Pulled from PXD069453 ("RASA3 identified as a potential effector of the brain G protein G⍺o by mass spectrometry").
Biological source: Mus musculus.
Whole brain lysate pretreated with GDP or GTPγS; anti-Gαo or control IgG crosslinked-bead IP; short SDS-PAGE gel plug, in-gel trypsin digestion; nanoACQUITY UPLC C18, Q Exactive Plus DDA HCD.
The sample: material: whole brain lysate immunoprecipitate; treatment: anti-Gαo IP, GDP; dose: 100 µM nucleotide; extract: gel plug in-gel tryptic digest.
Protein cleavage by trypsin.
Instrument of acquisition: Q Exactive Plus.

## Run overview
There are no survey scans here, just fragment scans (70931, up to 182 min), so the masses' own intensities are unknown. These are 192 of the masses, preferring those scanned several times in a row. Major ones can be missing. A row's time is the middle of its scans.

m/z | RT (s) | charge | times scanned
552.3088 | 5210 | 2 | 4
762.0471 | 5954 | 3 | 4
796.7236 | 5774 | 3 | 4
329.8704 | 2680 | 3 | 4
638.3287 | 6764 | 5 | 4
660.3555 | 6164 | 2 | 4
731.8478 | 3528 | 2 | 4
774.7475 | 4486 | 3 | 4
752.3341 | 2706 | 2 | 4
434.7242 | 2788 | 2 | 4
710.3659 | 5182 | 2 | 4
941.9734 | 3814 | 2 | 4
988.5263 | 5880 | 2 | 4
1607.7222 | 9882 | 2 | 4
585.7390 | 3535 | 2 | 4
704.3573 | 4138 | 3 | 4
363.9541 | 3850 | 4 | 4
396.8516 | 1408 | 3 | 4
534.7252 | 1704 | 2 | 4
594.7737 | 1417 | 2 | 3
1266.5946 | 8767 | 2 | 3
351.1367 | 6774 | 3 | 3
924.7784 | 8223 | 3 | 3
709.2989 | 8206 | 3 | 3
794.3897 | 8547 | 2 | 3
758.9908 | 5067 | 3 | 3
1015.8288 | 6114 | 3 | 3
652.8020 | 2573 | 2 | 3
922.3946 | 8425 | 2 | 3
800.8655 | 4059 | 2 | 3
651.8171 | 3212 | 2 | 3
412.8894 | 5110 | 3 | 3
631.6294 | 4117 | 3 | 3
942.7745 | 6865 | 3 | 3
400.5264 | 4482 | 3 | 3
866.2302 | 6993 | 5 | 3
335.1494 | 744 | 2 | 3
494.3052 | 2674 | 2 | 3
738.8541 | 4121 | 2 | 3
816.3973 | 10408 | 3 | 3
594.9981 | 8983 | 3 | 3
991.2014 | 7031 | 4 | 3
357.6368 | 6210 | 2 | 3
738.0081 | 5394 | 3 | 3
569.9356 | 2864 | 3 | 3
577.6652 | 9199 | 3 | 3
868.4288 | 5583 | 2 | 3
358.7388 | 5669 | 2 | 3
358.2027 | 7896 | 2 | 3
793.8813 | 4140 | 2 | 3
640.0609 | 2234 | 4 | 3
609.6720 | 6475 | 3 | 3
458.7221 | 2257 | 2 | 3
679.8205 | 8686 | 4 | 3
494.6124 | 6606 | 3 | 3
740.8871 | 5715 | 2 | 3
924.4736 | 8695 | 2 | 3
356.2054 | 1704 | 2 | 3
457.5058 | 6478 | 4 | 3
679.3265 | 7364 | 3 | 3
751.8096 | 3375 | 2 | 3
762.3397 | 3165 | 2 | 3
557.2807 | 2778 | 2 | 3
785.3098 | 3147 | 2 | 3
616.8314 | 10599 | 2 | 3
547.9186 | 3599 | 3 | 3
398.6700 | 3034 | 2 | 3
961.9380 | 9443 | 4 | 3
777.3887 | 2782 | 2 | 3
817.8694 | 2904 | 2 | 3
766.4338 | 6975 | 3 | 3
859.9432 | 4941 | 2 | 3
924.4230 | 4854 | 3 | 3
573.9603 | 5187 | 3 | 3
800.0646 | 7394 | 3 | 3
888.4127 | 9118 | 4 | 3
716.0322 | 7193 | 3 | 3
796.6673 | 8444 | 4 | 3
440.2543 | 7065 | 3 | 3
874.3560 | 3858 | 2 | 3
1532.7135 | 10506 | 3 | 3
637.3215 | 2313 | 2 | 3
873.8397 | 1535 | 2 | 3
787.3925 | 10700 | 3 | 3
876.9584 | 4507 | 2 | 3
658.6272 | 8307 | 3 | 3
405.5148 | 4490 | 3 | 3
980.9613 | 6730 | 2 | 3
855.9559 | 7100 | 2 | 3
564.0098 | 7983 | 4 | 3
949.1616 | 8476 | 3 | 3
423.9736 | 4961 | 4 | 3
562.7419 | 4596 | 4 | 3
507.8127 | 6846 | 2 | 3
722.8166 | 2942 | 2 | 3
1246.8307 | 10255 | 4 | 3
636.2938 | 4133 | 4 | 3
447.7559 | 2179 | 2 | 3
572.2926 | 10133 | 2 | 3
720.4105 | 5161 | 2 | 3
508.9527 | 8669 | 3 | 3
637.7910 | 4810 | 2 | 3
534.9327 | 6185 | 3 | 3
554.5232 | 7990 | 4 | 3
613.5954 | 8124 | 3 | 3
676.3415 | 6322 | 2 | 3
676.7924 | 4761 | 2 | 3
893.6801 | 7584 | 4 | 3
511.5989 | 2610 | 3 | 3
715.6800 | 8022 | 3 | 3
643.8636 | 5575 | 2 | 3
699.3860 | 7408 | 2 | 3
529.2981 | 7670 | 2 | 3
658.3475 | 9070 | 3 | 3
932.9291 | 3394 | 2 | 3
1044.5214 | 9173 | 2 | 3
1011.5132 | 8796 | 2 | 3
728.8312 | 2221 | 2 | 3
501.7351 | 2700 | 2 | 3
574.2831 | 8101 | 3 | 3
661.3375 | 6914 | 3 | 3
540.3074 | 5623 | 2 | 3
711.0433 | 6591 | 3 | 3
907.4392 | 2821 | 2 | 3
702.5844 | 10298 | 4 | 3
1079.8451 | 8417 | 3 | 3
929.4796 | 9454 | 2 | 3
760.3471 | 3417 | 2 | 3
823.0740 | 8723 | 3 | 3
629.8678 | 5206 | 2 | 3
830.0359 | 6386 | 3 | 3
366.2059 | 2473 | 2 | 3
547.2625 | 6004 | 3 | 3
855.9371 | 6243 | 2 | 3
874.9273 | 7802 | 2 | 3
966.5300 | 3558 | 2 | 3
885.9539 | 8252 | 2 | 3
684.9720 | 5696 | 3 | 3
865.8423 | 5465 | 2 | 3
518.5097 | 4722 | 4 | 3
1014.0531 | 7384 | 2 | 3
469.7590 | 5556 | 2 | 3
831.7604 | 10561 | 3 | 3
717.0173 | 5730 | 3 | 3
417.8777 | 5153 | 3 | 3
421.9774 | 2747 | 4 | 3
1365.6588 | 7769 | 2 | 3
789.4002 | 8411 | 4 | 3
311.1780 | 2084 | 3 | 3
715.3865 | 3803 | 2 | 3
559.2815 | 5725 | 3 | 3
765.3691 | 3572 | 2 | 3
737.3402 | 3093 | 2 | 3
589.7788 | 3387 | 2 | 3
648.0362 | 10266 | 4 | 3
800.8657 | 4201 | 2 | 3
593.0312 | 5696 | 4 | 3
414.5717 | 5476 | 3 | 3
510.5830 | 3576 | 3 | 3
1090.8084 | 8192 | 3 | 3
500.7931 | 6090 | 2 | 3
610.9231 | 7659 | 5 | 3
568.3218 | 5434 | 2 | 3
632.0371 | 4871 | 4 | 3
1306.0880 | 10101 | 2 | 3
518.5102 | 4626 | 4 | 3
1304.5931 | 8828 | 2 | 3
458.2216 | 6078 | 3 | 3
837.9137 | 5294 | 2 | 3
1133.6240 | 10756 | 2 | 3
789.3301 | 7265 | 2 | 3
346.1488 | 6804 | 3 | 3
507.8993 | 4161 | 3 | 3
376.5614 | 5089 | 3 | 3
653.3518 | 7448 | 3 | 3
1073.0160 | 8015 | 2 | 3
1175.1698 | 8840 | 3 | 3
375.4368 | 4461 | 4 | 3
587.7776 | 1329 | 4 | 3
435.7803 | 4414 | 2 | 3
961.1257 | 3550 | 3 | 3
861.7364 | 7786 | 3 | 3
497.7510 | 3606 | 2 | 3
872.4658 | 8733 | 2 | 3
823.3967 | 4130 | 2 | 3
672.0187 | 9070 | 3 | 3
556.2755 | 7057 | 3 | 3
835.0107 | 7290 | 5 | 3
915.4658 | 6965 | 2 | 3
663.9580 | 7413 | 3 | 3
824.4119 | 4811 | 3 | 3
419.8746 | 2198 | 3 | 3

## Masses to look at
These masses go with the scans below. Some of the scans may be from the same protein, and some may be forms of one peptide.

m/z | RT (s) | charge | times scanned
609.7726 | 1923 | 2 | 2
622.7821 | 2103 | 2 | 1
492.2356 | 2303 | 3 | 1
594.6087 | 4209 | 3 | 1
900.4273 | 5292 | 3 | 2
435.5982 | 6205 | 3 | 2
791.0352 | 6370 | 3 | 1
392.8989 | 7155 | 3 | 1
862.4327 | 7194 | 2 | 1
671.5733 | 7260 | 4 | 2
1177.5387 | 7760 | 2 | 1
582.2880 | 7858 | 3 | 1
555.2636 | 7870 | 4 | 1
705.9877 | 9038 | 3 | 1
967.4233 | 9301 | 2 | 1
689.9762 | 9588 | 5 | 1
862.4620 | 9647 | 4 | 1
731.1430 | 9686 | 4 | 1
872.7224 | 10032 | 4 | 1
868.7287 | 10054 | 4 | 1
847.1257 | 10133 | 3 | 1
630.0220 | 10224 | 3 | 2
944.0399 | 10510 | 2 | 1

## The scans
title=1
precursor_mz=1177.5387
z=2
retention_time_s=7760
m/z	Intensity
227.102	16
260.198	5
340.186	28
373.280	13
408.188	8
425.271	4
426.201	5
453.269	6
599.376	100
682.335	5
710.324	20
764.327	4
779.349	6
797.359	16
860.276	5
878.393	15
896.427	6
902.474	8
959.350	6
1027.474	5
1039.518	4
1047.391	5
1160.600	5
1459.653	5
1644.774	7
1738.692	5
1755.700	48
Peak annotations: 227.102: internal PE; 260.198: y(2); 340.186: internal PEL; 373.280: y(3); 408.188: b(4)-H2O; 426.201: b(4); 453.269: internal PELI; 599.376: y(5); 682.335: a(6); 710.324: b(6); 779.349: y(13)++; 797.359: b(7); 896.427: b(8); 902.474: y(8); 1027.474: b(9); 1039.518: y(9); 1644.774: y(14); 1738.692: b(15)-NH3; 1755.700: b(15)
First choice: [Gln->pyro-Glu]-QLNSFHSVMC[Carbamidomethyl]QHGMDPELIK (99%)
From: Unconventional myosin-Va (Myo5a, Q99104)

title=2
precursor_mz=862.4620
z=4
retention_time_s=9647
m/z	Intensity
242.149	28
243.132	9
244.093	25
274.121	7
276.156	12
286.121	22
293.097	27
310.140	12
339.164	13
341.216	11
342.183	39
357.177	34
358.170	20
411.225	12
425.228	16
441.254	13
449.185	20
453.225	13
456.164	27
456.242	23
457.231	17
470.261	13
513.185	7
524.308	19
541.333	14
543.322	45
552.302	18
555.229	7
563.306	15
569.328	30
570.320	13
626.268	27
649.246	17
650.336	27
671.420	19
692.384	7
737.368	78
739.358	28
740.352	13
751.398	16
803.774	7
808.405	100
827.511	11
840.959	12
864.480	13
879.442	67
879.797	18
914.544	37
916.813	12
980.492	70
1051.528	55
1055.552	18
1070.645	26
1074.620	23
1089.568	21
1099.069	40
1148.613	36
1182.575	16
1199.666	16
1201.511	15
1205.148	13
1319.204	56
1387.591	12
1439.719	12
Peak annotations: 339.164: internal LEN-H2O; 341.216: internal NIL; 342.183: internal PMI; 357.177: internal LEN; 441.254: internal PMIV; 456.242: b(4); 470.261: internal LENI; 541.333: a(5); 543.322: y(5); 552.302: b(5)-NH3; 569.328: b(5); 671.420: y(6); 803.774: y(23)+++; 827.511: y(8); 879.797: y(25)+++; 914.544: y(9); 1055.552: y(20)++; 1070.645: y(11); 1099.069: y(21)++; 1148.613: y(22)++; 1199.666: y(12); 1205.148: y(23)++; 1319.204: y(25)++
First choice: VLENILQPMIVSGMLEHETIQ[Deamidated]GVSGVKPTGLR (90%)
From: Unconventional myosin-Va (Myo5a, Q99104)

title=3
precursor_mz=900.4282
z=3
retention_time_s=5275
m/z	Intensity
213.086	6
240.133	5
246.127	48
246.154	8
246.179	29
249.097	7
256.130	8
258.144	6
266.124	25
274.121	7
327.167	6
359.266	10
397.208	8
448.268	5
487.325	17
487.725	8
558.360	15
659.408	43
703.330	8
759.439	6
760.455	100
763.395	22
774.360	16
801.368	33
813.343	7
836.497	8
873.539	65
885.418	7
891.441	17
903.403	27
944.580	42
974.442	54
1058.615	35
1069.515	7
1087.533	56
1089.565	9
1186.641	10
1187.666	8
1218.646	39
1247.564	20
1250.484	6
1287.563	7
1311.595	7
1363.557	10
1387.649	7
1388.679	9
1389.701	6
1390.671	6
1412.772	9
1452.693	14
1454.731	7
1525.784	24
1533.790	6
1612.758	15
Peak annotations: 246.127: internal IC[Carbamidomethyl]-CO; 246.179: y(2); 274.121: internal IC[Carbamidomethyl]; 359.266: y(3); 487.325: y(4); 487.725: b(9)++; 558.360: y(5); 659.408: y(6); 703.330: b(6); 760.455: y(7); 774.360: b(7); 873.539: y(8); 903.403: b(8); 944.580: y(9); 974.442: b(9); 1058.615: y(10); 1069.515: b(10)-H2O; 1087.533: b(10); 1218.646: y(11); 1247.564: b(11); 1452.693: y(13); 1612.758: y(14)
First choice: KKTDDDAEAIC[Carbamidomethyl]SM[Oxidation]C[Carbamidomethyl]NALTTAQIVK (99%)
From: Unconventional myosin-Va (Myo5a, Q99104)

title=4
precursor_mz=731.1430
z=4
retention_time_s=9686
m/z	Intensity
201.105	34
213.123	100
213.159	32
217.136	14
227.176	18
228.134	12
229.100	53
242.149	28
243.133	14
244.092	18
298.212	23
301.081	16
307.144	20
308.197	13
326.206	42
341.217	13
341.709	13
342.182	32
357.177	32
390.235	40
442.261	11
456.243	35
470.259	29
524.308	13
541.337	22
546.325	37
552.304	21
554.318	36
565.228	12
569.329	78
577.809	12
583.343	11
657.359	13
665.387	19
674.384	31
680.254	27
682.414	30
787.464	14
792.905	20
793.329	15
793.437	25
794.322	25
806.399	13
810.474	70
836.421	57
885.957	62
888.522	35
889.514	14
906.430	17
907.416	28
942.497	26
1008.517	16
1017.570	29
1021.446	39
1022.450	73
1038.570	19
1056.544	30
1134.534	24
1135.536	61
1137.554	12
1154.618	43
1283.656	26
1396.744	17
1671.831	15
Relative to scan 2, this peptide measures about 525.28 Da lighter. The peaks in common include scan 2's b(4) and b(5). Moved by the same mass, divided by the ion's charge: that scan's y(12) to 674.384 (y(7) here), y(20)++ to 792.905 (y(15)++ here), y(21)++ to 836.421 (y(16)++ here), y(22)++ to 885.957 (y(17)++ here), y(23)++ to 942.497 (y(18)++ here).
Peak annotations: 201.105: internal PM-CO; 213.159: b(2); 227.176: internal IL; 228.134: internal NI; 229.100: internal PM; 242.149: internal LQ; 243.133: internal LE; 244.092: internal EN; 341.217: internal NIL; 342.182: internal PMI; 357.177: internal LEN; 390.235: y(4); 456.243: b(4); 470.259: internal LENI; 541.337: a(5); 546.325: y(6); 552.304: b(5)-NH3; 569.329: b(5); 577.809: y(11)++; 657.359: y(7)-NH3; 665.387: b(6)-NH3; 674.384: y(7); 682.414: b(6); 787.464: y(8); 792.905: y(15)++; 793.437: b(7)-NH3; 810.474: b(7); 836.421: y(16)++; 885.957: y(17)++; 888.522: y(9); 889.514: b(8)-H2O; 942.497: y(18)++; 1008.517: b(18)-H2O++; 1038.570: b(9); 1056.544: y(20)++; 1154.618: y(11); 1283.656: y(12); 1396.744: y(13); 1671.831: y(16)
First choice: VLENILQPMIVSGMLEHETIQGVSGVK (99%)
From: Unconventional myosin-Va (Myo5a, Q99104)

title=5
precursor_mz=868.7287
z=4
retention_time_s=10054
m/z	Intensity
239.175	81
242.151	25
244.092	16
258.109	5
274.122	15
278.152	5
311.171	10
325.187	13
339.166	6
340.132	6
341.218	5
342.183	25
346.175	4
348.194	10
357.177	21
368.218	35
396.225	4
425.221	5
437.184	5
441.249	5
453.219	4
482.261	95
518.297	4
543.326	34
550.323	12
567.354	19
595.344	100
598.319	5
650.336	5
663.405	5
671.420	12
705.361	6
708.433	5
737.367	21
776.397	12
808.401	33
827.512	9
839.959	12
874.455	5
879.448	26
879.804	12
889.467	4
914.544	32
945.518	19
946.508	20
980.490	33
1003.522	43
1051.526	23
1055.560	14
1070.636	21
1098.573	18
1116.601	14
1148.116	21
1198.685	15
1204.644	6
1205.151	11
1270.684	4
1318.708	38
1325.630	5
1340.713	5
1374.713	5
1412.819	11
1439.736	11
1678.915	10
Against scan 2, this peptide measures about 25.07 Da heavier. Recurring here: that scan's y(5), y(6), y(8), y(9) and y(11).
Peak annotations: 239.175: b(2); 242.151: internal LQ; 244.092: internal EN; 339.166: internal LEN-H2O; 341.218: internal NIL; 342.183: internal PMI; 357.177: internal LEN; 368.218: b(3); 441.249: internal PMIV; 482.261: b(4); 543.326: y(5); 567.354: a(5); 595.344: b(5); 671.420: y(6); 708.433: b(6); 827.512: y(8); 839.959: y(16)++; 914.544: y(9); 1070.636: y(11); 1098.573: y(21)++; 1148.116: y(22)++; 1198.685: y(12); 1204.644: y(23)++; 1205.151: y(23)++ isotope; 1270.684: b(23)-H2O++; 1318.708: y(25)++; 1412.819: y(14); 1678.915: y(16)
First choice: [Delta:H(2)C(2)]-VLENILQPMIVSGMLEHETIQGVSGVKPTGLR (90%)
From: Unconventional myosin-Va (Myo5a, Q99104)

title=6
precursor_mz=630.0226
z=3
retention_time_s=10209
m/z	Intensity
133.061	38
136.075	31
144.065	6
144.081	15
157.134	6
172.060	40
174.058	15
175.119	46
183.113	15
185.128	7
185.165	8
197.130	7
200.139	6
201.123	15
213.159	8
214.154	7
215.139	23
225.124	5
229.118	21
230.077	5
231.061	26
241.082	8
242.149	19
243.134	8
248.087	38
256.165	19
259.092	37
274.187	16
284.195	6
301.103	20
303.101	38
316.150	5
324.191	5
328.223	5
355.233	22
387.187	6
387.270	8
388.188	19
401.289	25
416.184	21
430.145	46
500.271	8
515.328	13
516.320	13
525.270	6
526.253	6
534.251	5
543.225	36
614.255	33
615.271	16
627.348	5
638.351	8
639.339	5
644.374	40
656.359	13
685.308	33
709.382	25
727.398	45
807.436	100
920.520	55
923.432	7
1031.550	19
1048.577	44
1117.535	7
Peak annotations: 136.075: immonium Y; 175.119: y(1); 200.139: a(2); 274.187: y(2); 316.150: internal LSD; 324.191: b(3)-NH3; 355.233: internal IQI; 387.187: internal SDLA; 387.270: y(3); 515.328: y(4); 525.270: b(5)-H2O; 526.253: b(5)-NH3; 534.251: internal QIYQ[Deamidated]; 627.348: y(5)-NH3; 638.351: b(6)-H2O; 639.339: b(6)-NH3; 644.374: y(5); 656.359: b(6); 709.382: b(7)-H2O; 727.398: b(7); 807.436: y(6); 920.520: y(7); 1031.550: y(8)-NH3; 1048.577: y(8)
First choice: QVLSDLAIQIYQ[Deamidated]QLVR (65%); else QVLSDLAIQIYQQ[Deamidated]LVR (35%)
From: Unconventional myosin-Va (Myo5a, Q99104)

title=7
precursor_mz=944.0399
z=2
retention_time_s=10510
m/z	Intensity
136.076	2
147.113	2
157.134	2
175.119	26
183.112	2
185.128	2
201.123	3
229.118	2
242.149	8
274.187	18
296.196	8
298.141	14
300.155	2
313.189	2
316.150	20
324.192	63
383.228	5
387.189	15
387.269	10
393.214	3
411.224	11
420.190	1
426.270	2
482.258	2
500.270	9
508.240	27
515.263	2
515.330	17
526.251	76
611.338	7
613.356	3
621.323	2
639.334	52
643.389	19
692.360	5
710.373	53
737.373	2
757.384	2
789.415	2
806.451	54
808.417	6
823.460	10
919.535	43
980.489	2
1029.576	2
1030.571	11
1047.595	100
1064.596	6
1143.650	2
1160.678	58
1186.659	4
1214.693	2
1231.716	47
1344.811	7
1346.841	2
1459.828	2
Peak annotations: 136.076: immonium Y; 157.134: internal LA-CO; 175.119: y(1); 183.112: internal LS-H2O; 185.128: internal LA; 201.123: internal LS; 229.118: internal DL; 242.149: internal IQ; 274.187: y(2); 298.141: internal LSD-H2O; 300.155: internal DLA; 313.189: internal AIQ; 316.150: internal LSD; 324.192: b(3)-NH3; 387.189: internal SDLA; 387.269: y(3); 411.224: b(4)-NH3; 420.190: internal YQQ; 426.270: internal LAIQ; 515.330: y(4); 526.251: b(5)-NH3; 639.334: b(6)-NH3; 643.389: y(5); 710.373: b(7)-NH3; 806.451: y(6); 823.460: b(8)-NH3; 919.535: y(7); 1030.571: y(8)-NH3; 1047.595: y(8); 1064.596: b(10)-NH3; 1143.650: y(9)-NH3; 1160.678: y(9); 1214.693: y(10)-NH3; 1231.716: y(10); 1344.811: y(11); 1459.828: y(12)
First choice: QVLSDLAIQIYQQLVR (99%)
From: Unconventional myosin-Va (Myo5a, Q99104)

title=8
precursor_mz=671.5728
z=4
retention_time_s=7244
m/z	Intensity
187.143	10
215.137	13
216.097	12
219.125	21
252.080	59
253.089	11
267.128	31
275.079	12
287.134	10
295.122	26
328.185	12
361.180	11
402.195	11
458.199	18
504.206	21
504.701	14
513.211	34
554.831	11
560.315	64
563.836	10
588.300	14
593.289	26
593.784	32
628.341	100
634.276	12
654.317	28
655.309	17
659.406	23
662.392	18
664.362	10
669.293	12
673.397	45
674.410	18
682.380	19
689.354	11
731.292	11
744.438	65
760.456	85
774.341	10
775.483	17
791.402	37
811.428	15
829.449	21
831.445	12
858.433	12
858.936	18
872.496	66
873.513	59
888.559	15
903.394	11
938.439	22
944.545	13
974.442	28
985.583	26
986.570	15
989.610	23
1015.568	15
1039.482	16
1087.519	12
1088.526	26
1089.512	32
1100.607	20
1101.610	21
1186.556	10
Compared with scan 3, the neutral mass is about 16.00 Da lighter. The peaks in common include that scan's b(8), b(9), b(10), y(6) and y(7).
Peak annotations: 588.300: b(5); 659.406: y(6); 760.456: y(7); 903.394: b(8); 974.442: b(9); 1039.482: y(19)-H2O++; 1087.519: b(10)
First choice: KKTDDDAEAIC[Carbamidomethyl]SMC[Carbamidomethyl]NALTTAQIVK (90%)
From: Unconventional myosin-Va (Myo5a, Q99104)

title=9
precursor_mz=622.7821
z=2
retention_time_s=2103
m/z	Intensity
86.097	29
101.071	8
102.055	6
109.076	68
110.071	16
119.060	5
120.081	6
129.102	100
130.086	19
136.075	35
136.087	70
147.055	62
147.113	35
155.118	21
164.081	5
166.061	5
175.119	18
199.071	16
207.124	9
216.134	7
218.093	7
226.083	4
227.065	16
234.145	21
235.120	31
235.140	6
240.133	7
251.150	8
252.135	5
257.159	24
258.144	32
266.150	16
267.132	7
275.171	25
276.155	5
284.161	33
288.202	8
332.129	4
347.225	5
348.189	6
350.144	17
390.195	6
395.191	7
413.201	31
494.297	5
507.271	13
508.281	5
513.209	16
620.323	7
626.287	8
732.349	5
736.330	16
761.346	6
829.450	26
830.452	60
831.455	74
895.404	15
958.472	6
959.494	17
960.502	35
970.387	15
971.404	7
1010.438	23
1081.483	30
Peak annotations: 86.097: immonium L/I; 101.071: immonium Q; 110.071: immonium H; 129.102: y(1)-H2O; 130.086: y(1)-NH3; 136.075: immonium Y; 136.087: a(1); 147.113: y(1); 164.081: b(1); 207.124: a(2); 235.120: b(2); 257.159: y(2)-H2O; 258.144: y(2)-NH3; 275.171: y(2); 332.129: b(3)-H2O; 350.144: b(3); 390.195: y(3); 513.209: b(4); 626.287: b(5); 732.349: y(6); 895.404: y(7); 970.387: b(8); 1010.438: y(8); 1081.483: y(9)
First choice: [Delta:H(2)C(2)]-HADYLNDDQK (85%)
From: Unconventional myosin-Va (Myo5a, Q99104)

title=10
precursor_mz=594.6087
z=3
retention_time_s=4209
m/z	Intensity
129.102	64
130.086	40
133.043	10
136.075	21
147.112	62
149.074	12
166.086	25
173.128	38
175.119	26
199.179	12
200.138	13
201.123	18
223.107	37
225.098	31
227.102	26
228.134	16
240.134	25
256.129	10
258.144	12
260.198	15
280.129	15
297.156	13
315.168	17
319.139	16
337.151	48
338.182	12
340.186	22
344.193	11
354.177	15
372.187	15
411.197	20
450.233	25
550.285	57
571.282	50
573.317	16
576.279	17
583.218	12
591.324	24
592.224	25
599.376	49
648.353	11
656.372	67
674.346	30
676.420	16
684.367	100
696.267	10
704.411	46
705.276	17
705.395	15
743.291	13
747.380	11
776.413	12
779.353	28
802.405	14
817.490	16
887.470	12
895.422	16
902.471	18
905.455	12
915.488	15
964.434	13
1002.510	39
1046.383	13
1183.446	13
Against scan 1, this peptide measures about 572.26 Da lighter. The peaks in common include that scan's y(2), y(5), y(8) and y(13)++. Shifted by that mass: that scan's b(7) to 225.098 (b(2) here), b(15) to 1183.446 (b(10) here).
Peak annotations: 129.102: y(1)-H2O; 130.086: y(1)-NH3; 133.043: immonium C(cam); 147.112: y(1); 225.098: b(2); 260.198: y(2); 340.186: internal PEL; 583.218: b(10)-H2O++; 592.224: b(10)++; 599.376: y(5); 696.267: b(12)-H2O++; 705.276: b(12)++; 743.291: b(6); 779.353: y(13)++; 902.471: y(8); 1183.446: b(10)
First choice: HSVMC[Carbamidomethyl]QHGMDPELIK (99%)
From: Unconventional myosin-Va (Myo5a, Q99104)

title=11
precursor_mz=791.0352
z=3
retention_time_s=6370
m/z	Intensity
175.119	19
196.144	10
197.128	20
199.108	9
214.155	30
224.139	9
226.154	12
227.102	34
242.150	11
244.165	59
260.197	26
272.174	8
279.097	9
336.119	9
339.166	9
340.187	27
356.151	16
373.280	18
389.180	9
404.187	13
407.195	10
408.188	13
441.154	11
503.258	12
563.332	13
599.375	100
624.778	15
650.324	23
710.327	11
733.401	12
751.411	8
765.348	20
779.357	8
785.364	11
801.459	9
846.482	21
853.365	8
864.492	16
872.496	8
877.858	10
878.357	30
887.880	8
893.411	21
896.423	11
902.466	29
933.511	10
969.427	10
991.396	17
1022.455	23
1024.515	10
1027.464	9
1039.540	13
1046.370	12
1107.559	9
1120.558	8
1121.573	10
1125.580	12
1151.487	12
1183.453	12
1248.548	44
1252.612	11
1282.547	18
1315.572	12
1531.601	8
Against scan 1, this peptide measures about 17.02 Da heavier. Shared peaks include that scan's y(2), y(3), y(5), y(8) and y(13)++.
Peak annotations: 214.155: a(2); 224.139: b(2)-H2O; 242.150: b(2); 260.197: y(2); 339.166: b(3)-NH3; 340.187: internal PEL; 373.280: y(3); 441.154: internal HGMD; 599.375: y(5); 710.327: b(6)-NH3; 779.357: y(13)++; 785.364: precursor-NH3+++; 877.858: b(15)-H2O++; 878.357: b(15)-NH3++; 896.423: b(8)-NH3; 902.466: y(8); 991.396: b(17)-NH3++; 1027.464: b(9)-NH3
First choice: QLNSFHSVMC[Carbamidomethyl]QHGMDPELIK (90%)
From: Unconventional myosin-Va (Myo5a, Q99104)

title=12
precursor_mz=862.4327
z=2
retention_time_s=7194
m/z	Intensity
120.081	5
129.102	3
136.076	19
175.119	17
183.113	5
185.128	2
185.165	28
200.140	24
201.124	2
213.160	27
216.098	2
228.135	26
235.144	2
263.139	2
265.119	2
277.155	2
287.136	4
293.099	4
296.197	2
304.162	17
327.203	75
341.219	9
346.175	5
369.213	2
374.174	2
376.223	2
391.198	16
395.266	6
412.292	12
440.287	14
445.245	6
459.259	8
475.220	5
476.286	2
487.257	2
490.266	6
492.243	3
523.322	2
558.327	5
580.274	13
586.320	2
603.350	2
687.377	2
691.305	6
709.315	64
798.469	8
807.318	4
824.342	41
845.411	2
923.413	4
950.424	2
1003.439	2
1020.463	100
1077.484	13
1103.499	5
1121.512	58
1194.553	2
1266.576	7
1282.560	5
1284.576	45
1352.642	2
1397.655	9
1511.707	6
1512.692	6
Peak annotations: 120.081: immonium F; 136.076: immonium Y; 175.119: y(1); 185.165: a(2); 200.140: internal LN-CO; 213.160: b(2); 228.135: internal LN; 265.119: internal YT; 277.155: internal LY; 287.136: y(2)-NH3; 304.162: y(2); 327.203: b(3); 341.219: internal LNL; 391.198: internal NLY; 412.292: a(4); 440.287: b(4); 492.243: internal NLYT; 580.274: y(4); 586.320: b(5)-NH3; 603.350: b(5); 687.377: b(6)-NH3; 691.305: y(5)-H2O; 709.315: y(5); 807.318: y(6)-NH3; 824.342: y(6); 923.413: y(7); 1003.439: y(8)-NH3; 1020.463: y(8); 1103.499: y(9)-H2O; 1121.512: y(9); 1266.576: y(10)-H2O; 1284.576: y(10); 1397.655: y(11); 1511.707: y(12)
First choice: VLNLYTPVN[Deamidated]EFEER (99%)
From: Unconventional myosin-Va (Myo5a, Q99104)

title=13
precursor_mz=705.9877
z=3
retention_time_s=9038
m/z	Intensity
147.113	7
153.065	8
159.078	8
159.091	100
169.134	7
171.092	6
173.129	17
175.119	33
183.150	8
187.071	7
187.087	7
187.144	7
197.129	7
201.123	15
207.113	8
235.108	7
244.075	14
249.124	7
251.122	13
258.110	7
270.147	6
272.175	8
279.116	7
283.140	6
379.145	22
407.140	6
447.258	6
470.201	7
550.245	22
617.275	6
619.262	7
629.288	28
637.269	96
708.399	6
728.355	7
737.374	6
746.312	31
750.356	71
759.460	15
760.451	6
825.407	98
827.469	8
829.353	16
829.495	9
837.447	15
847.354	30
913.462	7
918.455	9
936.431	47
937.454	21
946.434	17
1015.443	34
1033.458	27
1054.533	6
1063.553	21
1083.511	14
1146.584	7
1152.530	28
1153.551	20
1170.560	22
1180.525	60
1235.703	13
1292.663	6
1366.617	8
Peak annotations: 159.091: immonium W; 173.129: internal TV-CO; 175.119: y(1); 201.123: internal TV; 207.113: internal SF-CO; 235.108: internal SF; 470.201: b(4); 550.245: y(4); 617.275: b(5); 619.262: y(5)-H2O; 637.269: y(5); 746.312: b(6); 750.356: y(6); 829.353: b(7)-H2O; 847.354: b(7); 936.431: y(7); 946.434: b(8); 1015.443: b(9)-H2O; 1033.458: b(9); 1083.511: y(8); 1152.530: y(9)-H2O; 1180.525: b(10); 1366.617: b(11)
First choice: [Delta:H(2)C(2)]-RGDDFETVSFWLSNTC[Carbamidomethyl]R (50%)
From: Unconventional myosin-Va (Myo5a, Q99104), if the peptide is right

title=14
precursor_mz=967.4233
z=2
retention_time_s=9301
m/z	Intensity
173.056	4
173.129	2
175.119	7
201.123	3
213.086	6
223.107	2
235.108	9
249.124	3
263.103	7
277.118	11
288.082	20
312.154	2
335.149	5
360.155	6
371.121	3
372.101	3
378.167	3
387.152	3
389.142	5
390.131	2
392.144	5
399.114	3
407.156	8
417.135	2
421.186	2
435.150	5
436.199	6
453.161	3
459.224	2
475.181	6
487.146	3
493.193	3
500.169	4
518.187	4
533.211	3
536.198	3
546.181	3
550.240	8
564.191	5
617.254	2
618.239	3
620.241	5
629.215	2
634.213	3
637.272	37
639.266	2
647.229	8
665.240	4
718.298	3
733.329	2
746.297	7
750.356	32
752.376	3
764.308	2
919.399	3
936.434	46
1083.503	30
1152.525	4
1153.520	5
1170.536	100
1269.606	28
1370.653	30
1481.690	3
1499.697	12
Peak annotations: 173.056: b(2); 173.129: internal TV-CO; 175.119: y(1); 201.123: internal TV; 235.108: internal SF; 249.124: internal FE-CO; 263.103: internal DF; 277.118: internal FE; 288.082: b(3); 335.149: y(2); 360.155: internal FET-H2O; 378.167: internal FET; 392.144: internal DFE; 407.156: a(4); 417.135: b(4)-H2O; 421.186: internal SFW; 435.150: b(4); 436.199: y(3); 493.193: internal DFET; 533.211: y(4)-NH3; 536.198: a(5); 546.181: b(5)-H2O; 550.240: y(4); 564.191: b(5); 620.241: y(5)-NH3; 637.272: y(5); 647.229: b(6)-H2O; 665.240: b(6); 733.329: y(6)-NH3; 746.297: b(7)-H2O; 750.356: y(6); 764.308: b(7); 919.399: y(7)-NH3; 936.434: y(7); 1083.503: y(8); 1152.525: y(9)-H2O; 1153.520: y(9)-NH3; 1170.536: y(9); 1269.606: y(10); 1370.653: y(11); 1481.690: y(12)-H2O; 1499.697: y(12)
First choice: GDDFETVSFWLSNTC[Carbamidomethyl]R (99%)
From: Unconventional myosin-Va (Myo5a, Q99104)

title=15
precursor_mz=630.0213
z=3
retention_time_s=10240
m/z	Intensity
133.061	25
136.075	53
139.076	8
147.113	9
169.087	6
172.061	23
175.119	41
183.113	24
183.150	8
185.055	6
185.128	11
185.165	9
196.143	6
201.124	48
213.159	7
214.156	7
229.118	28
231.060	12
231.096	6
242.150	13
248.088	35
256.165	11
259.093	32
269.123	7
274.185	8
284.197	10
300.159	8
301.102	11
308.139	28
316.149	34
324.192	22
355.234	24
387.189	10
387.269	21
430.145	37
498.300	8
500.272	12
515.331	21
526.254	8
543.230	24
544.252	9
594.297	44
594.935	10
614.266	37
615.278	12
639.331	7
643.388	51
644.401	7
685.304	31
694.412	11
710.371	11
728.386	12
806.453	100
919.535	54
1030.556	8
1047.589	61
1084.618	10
Against scan 7, this peptide measures about 0.98 Da heavier. The peaks in common include that scan's y(1), y(2), y(3), y(4), y(5), y(6), y(7) and y(8).
Peak annotations: 136.075: immonium Y; 175.119: y(1); 185.128: internal LA; 185.165: internal VL-CO; 201.124: a(2); 213.159: internal VL; 214.156: internal IQ-CO; 229.118: b(2); 242.150: internal IQ; 274.185: y(2); 316.149: internal LSD; 324.192: b(3)-H2O; 355.234: internal IQI; 387.189: internal SDLA; 387.269: y(3); 498.300: y(4)-NH3; 515.331: y(4); 526.254: b(5)-H2O; 544.252: b(5); 639.331: b(6)-H2O; 643.388: y(5); 710.371: b(7)-H2O; 728.386: b(7); 806.453: y(6); 919.535: y(7); 1030.556: y(8)-NH3; 1047.589: y(8)
First choice: Q[Deamidated]VLSDLAIQIYQQLVR (99%)
From: Unconventional myosin-Va (Myo5a, Q99104)

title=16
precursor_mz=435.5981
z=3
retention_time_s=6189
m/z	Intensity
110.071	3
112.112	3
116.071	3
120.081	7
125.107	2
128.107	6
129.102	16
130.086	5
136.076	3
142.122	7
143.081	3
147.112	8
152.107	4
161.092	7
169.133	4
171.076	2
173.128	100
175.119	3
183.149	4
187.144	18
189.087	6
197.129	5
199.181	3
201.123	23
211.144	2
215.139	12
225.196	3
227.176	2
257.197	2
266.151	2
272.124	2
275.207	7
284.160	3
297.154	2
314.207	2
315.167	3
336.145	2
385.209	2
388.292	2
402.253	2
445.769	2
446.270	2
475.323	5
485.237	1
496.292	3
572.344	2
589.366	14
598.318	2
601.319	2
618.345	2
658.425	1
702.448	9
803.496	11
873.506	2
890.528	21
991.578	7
Peak annotations: 129.102: y(1)-H2O; 130.086: y(1)-NH3; 147.112: y(1); 161.092: internal TS-CO; 171.076: internal TS-H2O; 173.128: a(2); 187.144: internal LT-CO; 189.087: internal TS; 197.129: internal LT-H2O; 199.181: internal LL-CO; 201.123: b(2); 215.139: internal LT; 227.176: internal LL; 257.197: y(2)-H2O; 275.207: y(2); 297.154: internal INS-H2O; 314.207: b(3); 315.167: internal INS; 388.292: y(3); 402.253: y(7)++; 445.769: y(8)++; 446.270: y(8)++ isotope; 475.323: y(4); 496.292: y(9)++; 572.344: y(5)-NH3; 589.366: y(5); 702.448: y(6); 803.496: y(7); 873.506: y(8)-NH3; 890.528: y(8); 991.578: y(9)
First choice: SLLTSTINSIKK (99%)
From: Unconventional myosin-Va (Myo5a, Q99104)

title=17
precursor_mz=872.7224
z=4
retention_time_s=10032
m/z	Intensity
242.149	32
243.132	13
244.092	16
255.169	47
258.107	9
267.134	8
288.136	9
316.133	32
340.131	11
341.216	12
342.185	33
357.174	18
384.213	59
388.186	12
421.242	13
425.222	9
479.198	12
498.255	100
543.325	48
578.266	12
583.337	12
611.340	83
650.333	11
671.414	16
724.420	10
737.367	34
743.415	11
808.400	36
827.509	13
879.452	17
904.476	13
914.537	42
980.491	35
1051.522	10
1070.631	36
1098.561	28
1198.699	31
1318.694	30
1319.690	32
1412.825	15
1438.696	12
Peak annotations: 242.149: internal LQ; 243.132: internal LE; 244.092: internal EN; 255.169: b(2); 341.216: internal NIL; 342.185: internal PMI; 357.174: internal LEN; 384.213: b(3); 498.255: b(4); 543.325: y(5); 611.340: b(5); 671.414: y(6); 724.420: b(6); 827.509: y(8); 879.452: y(25)+++; 904.476: y(17)++; 914.537: y(9); 1070.631: y(11); 1098.561: y(21)++; 1198.699: y(12); 1318.694: y(25)++; 1412.825: y(14)
First choice: [Acetyl]-VLENILQPMIVSGMLEHETIQGVSGVKPTGLR (40%)
From: Unconventional myosin-Va (Myo5a, Q99104), if the peptide is right

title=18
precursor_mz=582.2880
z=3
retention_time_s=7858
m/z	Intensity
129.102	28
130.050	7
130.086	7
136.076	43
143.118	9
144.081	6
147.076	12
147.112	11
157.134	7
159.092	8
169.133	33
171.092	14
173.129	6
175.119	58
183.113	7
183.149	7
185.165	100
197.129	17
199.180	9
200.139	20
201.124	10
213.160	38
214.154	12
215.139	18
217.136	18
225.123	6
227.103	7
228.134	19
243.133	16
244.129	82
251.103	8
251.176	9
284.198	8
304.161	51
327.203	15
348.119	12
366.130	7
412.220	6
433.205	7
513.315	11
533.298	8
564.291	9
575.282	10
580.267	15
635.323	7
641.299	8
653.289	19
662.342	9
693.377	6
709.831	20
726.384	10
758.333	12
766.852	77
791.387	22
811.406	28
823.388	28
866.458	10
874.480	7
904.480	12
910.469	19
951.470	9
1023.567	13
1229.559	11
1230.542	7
Relative to scan 12, the neutral mass is about 20.99 Da heavier. The peaks in common include that scan's b(2), b(3), y(1), y(2) and y(4).
Peak annotations: 136.076: immonium Y; 169.133: internal PV-CO; 175.119: y(1); 185.165: a(2); 197.129: internal PV; 200.139: internal LN-CO; 213.160: b(2); 228.134: internal LN; 304.161: y(2); 327.203: b(3); 412.220: internal TPVN; 433.205: y(3); 580.267: y(4); 653.289: y(10)++; 709.831: y(11)++; 758.333: y(12)-NH3++; 766.852: y(12)++; 823.388: y(13)++
First choice: VLNLYTPVNEFEER + a sodium ion in place of a proton (+21.982 Da) (site open) (90%)
From: Unconventional myosin-Va (Myo5a, Q99104)

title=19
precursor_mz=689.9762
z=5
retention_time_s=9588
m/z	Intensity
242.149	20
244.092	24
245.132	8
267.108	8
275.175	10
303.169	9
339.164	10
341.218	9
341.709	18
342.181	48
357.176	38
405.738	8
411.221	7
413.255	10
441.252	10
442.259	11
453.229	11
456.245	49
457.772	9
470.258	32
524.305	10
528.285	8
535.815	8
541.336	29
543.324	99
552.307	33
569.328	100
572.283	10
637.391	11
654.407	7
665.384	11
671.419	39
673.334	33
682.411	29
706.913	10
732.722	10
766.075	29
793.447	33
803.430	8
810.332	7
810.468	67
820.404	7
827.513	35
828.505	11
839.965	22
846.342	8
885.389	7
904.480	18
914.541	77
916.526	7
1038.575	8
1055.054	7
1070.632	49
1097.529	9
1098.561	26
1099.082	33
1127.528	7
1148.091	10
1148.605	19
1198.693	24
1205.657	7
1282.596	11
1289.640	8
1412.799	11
Relative to scan 2, this peptide measures about 0.97 Da lighter. Recurring here: scan 2's b(4), b(5), y(5), y(6), y(8), y(9) and y(11). Moved by the same mass, divided by the ion's charge: that scan's y(12) to 1198.693, y(20)++ to 1055.054, y(21)++ to 1098.561.
Peak annotations: 242.149: internal LQ; 244.092: internal EN; 245.132: internal MI; 267.108: internal EH; 339.164: internal LEN-H2O; 341.218: internal NIL; 357.176: internal LEN; 405.738: y(8)-NH3++; 441.252: internal PMIV; 456.245: b(4); 457.772: y(9)++; 470.258: internal LENI; 528.285: internal PMIVS; 535.815: y(11)++; 541.336: a(5); 543.324: y(5); 552.307: b(5)-NH3; 569.328: b(5); 665.384: b(6)-NH3; 671.419: y(6); 682.411: b(6); 706.913: y(14)++; 732.722: y(21)+++; 793.447: b(7)-NH3; 803.430: y(23)+++; 810.468: b(7); 827.513: y(8); 839.965: y(16)++; 904.480: y(17)++; 914.541: y(9); 1038.575: b(9); 1055.054: y(20)++; 1070.632: y(11); 1098.561: y(21)++; 1148.091: y(22)++; 1198.693: y(12); 1412.799: y(14)
First choice: VLENILQPMIVSGMLEHETIQGVSGVKPTGLR (99%)
From: Unconventional myosin-Va (Myo5a, Q99104)

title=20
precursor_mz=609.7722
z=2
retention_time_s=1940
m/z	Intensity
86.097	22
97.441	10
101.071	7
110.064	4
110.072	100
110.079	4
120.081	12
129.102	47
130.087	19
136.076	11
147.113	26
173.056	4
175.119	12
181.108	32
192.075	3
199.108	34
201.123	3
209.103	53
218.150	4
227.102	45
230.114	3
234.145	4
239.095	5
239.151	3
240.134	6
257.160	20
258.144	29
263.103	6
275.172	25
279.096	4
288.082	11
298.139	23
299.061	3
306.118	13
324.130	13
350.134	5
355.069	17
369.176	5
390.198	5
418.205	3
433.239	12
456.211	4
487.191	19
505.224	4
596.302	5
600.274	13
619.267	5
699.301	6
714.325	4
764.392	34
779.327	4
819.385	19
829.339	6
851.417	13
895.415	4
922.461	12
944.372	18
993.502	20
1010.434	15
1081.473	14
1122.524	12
Against scan 9, the neutral mass is about 26.02 Da lighter. The peaks in common include scan 9's y(1), y(2), y(3), y(7), y(8) and y(9). Moved by the same mass: scan 9's b(2) to 209.103, b(3) to 324.130, b(4) to 487.191, b(5) to 600.274, b(8) to 944.372.
Peak annotations: 86.097: immonium L/I; 101.071: immonium Q; 110.072: immonium H; 129.102: y(1)-H2O; 130.087: y(1)-NH3; 136.076: immonium Y; 147.113: y(1); 181.108: a(2); 209.103: b(2); 257.160: y(2)-H2O; 258.144: y(2)-NH3; 275.172: y(2); 279.096: internal DY; 306.118: b(3)-H2O; 324.130: b(3); 350.134: internal ADY; 390.198: y(3); 487.191: b(4); 505.224: y(4); 600.274: b(5); 619.267: y(5); 714.325: b(6); 829.339: b(7); 895.415: y(7); 944.372: b(8); 1010.434: y(8); 1081.473: y(9)
First choice: HADYLNDDQK (99%)
From: Unconventional myosin-Va (Myo5a, Q99104)

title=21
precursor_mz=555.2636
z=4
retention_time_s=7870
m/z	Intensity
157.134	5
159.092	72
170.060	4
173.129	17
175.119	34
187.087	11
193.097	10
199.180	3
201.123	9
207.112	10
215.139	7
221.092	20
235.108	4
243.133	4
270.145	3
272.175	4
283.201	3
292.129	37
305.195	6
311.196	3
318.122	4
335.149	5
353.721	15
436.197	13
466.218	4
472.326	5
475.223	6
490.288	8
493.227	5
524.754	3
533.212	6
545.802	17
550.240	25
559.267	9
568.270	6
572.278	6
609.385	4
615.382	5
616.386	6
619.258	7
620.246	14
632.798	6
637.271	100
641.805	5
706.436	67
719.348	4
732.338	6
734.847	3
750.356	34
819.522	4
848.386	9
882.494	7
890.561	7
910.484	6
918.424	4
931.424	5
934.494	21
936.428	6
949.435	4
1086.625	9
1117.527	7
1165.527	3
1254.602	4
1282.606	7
Compared with scan 14, this peptide measures about 284.19 Da heavier. Shared peaks include that scan's y(1), y(2), y(3), y(4), y(5), y(6) and y(7). Moved by the same mass: that scan's b(3) to 572.278 (b(5) here), b(4) to 719.348 (b(6) here), b(5) to 848.386 (b(7) here), b(6) to 949.435 (b(8) here).
Peak annotations: 159.092: immonium W; 173.129: internal TV-CO; 175.119: y(1); 201.123: internal TV; 207.112: internal SF-CO; 235.108: internal SF; 318.122: y(2)-NH3; 335.149: y(2); 436.197: y(3); 466.218: b(8)-H2O++; 475.223: b(8)++; 524.754: b(9)++; 533.212: y(4)-NH3; 550.240: y(4); 559.267: b(10)-H2O++; 568.270: b(10)++; 572.278: b(5); 619.258: y(5)-H2O; 620.246: y(5)-NH3; 632.798: b(11)-H2O++; 637.271: y(5); 641.805: b(11)++; 719.348: b(6); 732.338: y(6)-H2O; 734.847: b(12)++; 750.356: y(6); 848.386: b(7); 918.424: y(7)-H2O; 931.424: b(8)-H2O; 936.428: y(7); 949.435: b(8); 1117.527: b(10)-H2O; 1254.602: a(11); 1282.606: b(11)
First choice: KRGDDFETVSFWLSNTC[Carbamidomethyl]R (99%)
From: Unconventional myosin-Va (Myo5a, Q99104)

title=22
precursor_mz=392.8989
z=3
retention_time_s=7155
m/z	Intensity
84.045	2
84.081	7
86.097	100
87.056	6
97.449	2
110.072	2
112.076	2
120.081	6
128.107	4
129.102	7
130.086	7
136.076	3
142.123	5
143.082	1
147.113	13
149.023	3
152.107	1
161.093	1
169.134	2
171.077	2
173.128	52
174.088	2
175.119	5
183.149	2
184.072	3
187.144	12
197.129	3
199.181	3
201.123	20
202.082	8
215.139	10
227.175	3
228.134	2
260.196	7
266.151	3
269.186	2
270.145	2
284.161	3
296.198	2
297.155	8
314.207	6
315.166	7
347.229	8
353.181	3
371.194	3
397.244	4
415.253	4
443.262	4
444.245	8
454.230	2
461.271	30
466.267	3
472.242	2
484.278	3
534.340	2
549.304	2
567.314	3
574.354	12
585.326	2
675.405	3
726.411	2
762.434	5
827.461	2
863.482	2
Against scan 16, this peptide measures about 128.10 Da lighter. The peaks in common include that scan's b(2), b(3) and y(1). Shifted by that mass: that scan's y(3) to 260.196 (y(2) here), y(4) to 347.229 (y(3) here), y(5) to 461.271 (y(4) here), y(6) to 574.354 (y(5) here), y(7) to 675.405 (y(6) here).
Peak annotations: 84.081: immonium K-NH3; 86.097: immonium L/I; 87.056: immonium N; 129.102: y(1)-H2O; 130.086: y(1)-NH3; 147.113: y(1); 173.128: a(2); 174.088: internal NS-CO; 184.072: internal NS-H2O; 187.144: internal LT-CO; 197.129: internal LT-H2O; 199.181: internal LL-CO; 201.123: b(2); 202.082: internal NS; 215.139: internal LT; 227.175: internal LL; 228.134: internal IN; 260.196: y(2); 296.198: b(3)-H2O; 297.155: internal INS-H2O; 314.207: b(3); 315.166: internal INS; 347.229: y(3); 397.244: b(4)-H2O; 415.253: b(4); 443.262: y(4)-H2O; 444.245: y(4)-NH3; 461.271: y(4); 484.278: b(5)-H2O; 574.354: y(5); 585.326: b(6)-H2O; 675.405: y(6); 762.434: y(7); 863.482: y(8)
First choice: SLLTSTINSIK (99%)
From: Unconventional myosin-Va (Myo5a, Q99104)

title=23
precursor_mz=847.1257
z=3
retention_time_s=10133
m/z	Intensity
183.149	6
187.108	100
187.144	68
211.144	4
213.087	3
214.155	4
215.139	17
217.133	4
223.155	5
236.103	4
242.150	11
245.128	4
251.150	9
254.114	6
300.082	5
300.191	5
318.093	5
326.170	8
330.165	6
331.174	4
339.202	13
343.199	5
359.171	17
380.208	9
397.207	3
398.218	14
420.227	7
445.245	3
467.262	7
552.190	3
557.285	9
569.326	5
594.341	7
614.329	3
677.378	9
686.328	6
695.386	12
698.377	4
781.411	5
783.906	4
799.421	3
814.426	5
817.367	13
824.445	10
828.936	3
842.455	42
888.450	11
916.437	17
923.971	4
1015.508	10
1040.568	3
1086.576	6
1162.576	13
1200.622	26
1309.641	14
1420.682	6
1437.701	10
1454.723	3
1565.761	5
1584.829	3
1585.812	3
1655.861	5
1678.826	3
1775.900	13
Peak annotations: 183.149: internal IP-CO; 187.108: y(2); 187.144: internal TI-CO; 211.144: internal IP; 214.155: internal IQ-CO; 215.139: internal TI; 217.133: internal FP-CO; 223.155: a(2); 242.150: internal IQ; 245.128: internal FP; 251.150: b(2); 300.191: y(3); 339.202: internal QIP; 343.199: internal TIQ; 359.171: internal PFN; 380.208: b(3)-H2O; 398.218: b(3); 445.245: internal FPVT; 569.326: internal PSSLAL; 594.341: b(5); 677.378: b(6)-H2O; 695.386: b(6); 783.906: b(14)-H2O++; 824.445: b(7)-H2O; 842.455: b(7); 1086.576: b(9); 1200.622: b(10); 1584.829: b(14); 1655.861: b(15)
First choice: HIFPVTFPFNPSSLALETIQIPA (99%)
From: Unconventional myosin-Va (Myo5a, Q99104)

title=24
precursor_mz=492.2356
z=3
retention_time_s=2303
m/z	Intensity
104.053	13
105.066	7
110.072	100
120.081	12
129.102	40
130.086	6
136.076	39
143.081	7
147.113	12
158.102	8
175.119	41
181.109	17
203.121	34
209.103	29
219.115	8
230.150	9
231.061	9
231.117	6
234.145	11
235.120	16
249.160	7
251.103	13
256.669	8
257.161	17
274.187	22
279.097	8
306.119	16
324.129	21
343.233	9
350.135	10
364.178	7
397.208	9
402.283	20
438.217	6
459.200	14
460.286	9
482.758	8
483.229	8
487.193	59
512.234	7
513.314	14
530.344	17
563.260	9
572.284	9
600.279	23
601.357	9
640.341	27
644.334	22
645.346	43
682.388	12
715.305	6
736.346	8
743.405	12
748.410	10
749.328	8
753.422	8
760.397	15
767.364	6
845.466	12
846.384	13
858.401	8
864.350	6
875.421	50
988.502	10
Against scan 20, the neutral mass is about 256.16 Da heavier. Shared peaks include that scan's b(2), b(3), b(4) and b(5). Shifted by that mass: that scan's y(5) to 875.421 (y(7) here).
Peak annotations: 110.072: immonium H; 136.076: immonium Y; 175.119: y(1); 181.109: a(2); 209.103: b(2); 231.061: internal N[Deamidated]D; 251.103: internal DY-CO; 257.161: y(2)-NH3; 274.187: y(2); 279.097: internal DY; 306.119: b(3)-H2O; 324.129: b(3); 350.135: internal ADY; 402.283: y(3); 438.217: y(7)++; 459.200: a(4); 487.193: b(4); 513.314: y(4)-NH3; 530.344: y(4); 572.284: a(5); 600.279: b(5); 715.305: b(6); 760.397: y(6); 858.401: y(7)-NH3; 875.421: y(7); 988.502: y(8)
First choice: HADYLN[Deamidated]DDQKVR (99%)
From: Unconventional myosin-Va (Myo5a, Q99104)

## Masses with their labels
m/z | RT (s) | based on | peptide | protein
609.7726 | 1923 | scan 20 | HADYLNDDQK | Myo5a
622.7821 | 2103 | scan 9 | [Delta:H(2)C(2)]-HADYLNDDQK | Myo5a
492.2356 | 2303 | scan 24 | HADYLN[Deamidated]DDQKVR | Myo5a
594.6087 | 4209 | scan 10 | HSVMC[Carbamidomethyl]QHGMDPELIK | Myo5a
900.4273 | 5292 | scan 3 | KKTDDDAEAIC[Carbamidomethyl]SM[Oxidation]C[Carbamidomethyl]NALTTAQIVK | Myo5a
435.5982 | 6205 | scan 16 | SLLTSTINSIKK | Myo5a
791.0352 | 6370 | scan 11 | QLNSFHSVMC[Carbamidomethyl]QHGMDPELIK | Myo5a
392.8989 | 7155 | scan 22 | SLLTSTINSIK | Myo5a
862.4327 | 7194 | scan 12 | VLNLYTPVN[Deamidated]EFEER | Myo5a
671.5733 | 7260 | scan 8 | KKTDDDAEAIC[Carbamidomethyl]SMC[Carbamidomethyl]NALTTAQIVK | Myo5a
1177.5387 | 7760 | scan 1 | [Gln->pyro-Glu]-QLNSFHSVMC[Carbamidomethyl]QHGMDPELIK | Myo5a
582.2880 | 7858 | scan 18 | VLNLYTPVNEFEER plus a sodium ion in place of a proton (+21.982 Da), site not determined | Myo5a
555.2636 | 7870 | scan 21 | KRGDDFETVSFWLSNTC[Carbamidomethyl]R | Myo5a
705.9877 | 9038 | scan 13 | [Delta:H(2)C(2)]-RGDDFETVSFWLSNTC[Carbamidomethyl]R (only a guess) | Myo5a, if the peptide is right
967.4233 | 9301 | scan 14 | GDDFETVSFWLSNTC[Carbamidomethyl]R | Myo5a
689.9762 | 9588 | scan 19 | VLENILQPMIVSGMLEHETIQGVSGVKPTGLR | Myo5a
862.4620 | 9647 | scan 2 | VLENILQPMIVSGMLEHETIQ[Deamidated]GVSGVKPTGLR | Myo5a
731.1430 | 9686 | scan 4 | VLENILQPMIVSGMLEHETIQGVSGVK | Myo5a
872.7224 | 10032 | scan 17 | [Acetyl]-VLENILQPMIVSGMLEHETIQGVSGVKPTGLR (only a guess) | Myo5a, if the peptide is right
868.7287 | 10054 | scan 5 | [Delta:H(2)C(2)]-VLENILQPMIVSGMLEHETIQGVSGVKPTGLR | Myo5a
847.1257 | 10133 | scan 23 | HIFPVTFPFNPSSLALETIQIPA | Myo5a
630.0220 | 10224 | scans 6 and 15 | Q[Deamidated]VLSDLAIQIYQQLVR | Myo5a
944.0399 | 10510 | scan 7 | QVLSDLAIQIYQQLVR | Myo5a

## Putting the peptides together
- Scans 1, 2, 3, 4, 5, 6, 7, 8, 9, 10, 11, 12, 14, 15, 16, 18, 19, 20, 21, 22, 23 and 24: 14 peptides of Unconventional myosin-Va (Myo5a, Q99104). These scans cover residues 1517-1540, 1544-1561, 1598-1645, 1665-1684, 1756-1793 and 1821-1843 of its 1853 residues. Scans 13 and 17 may belong here too.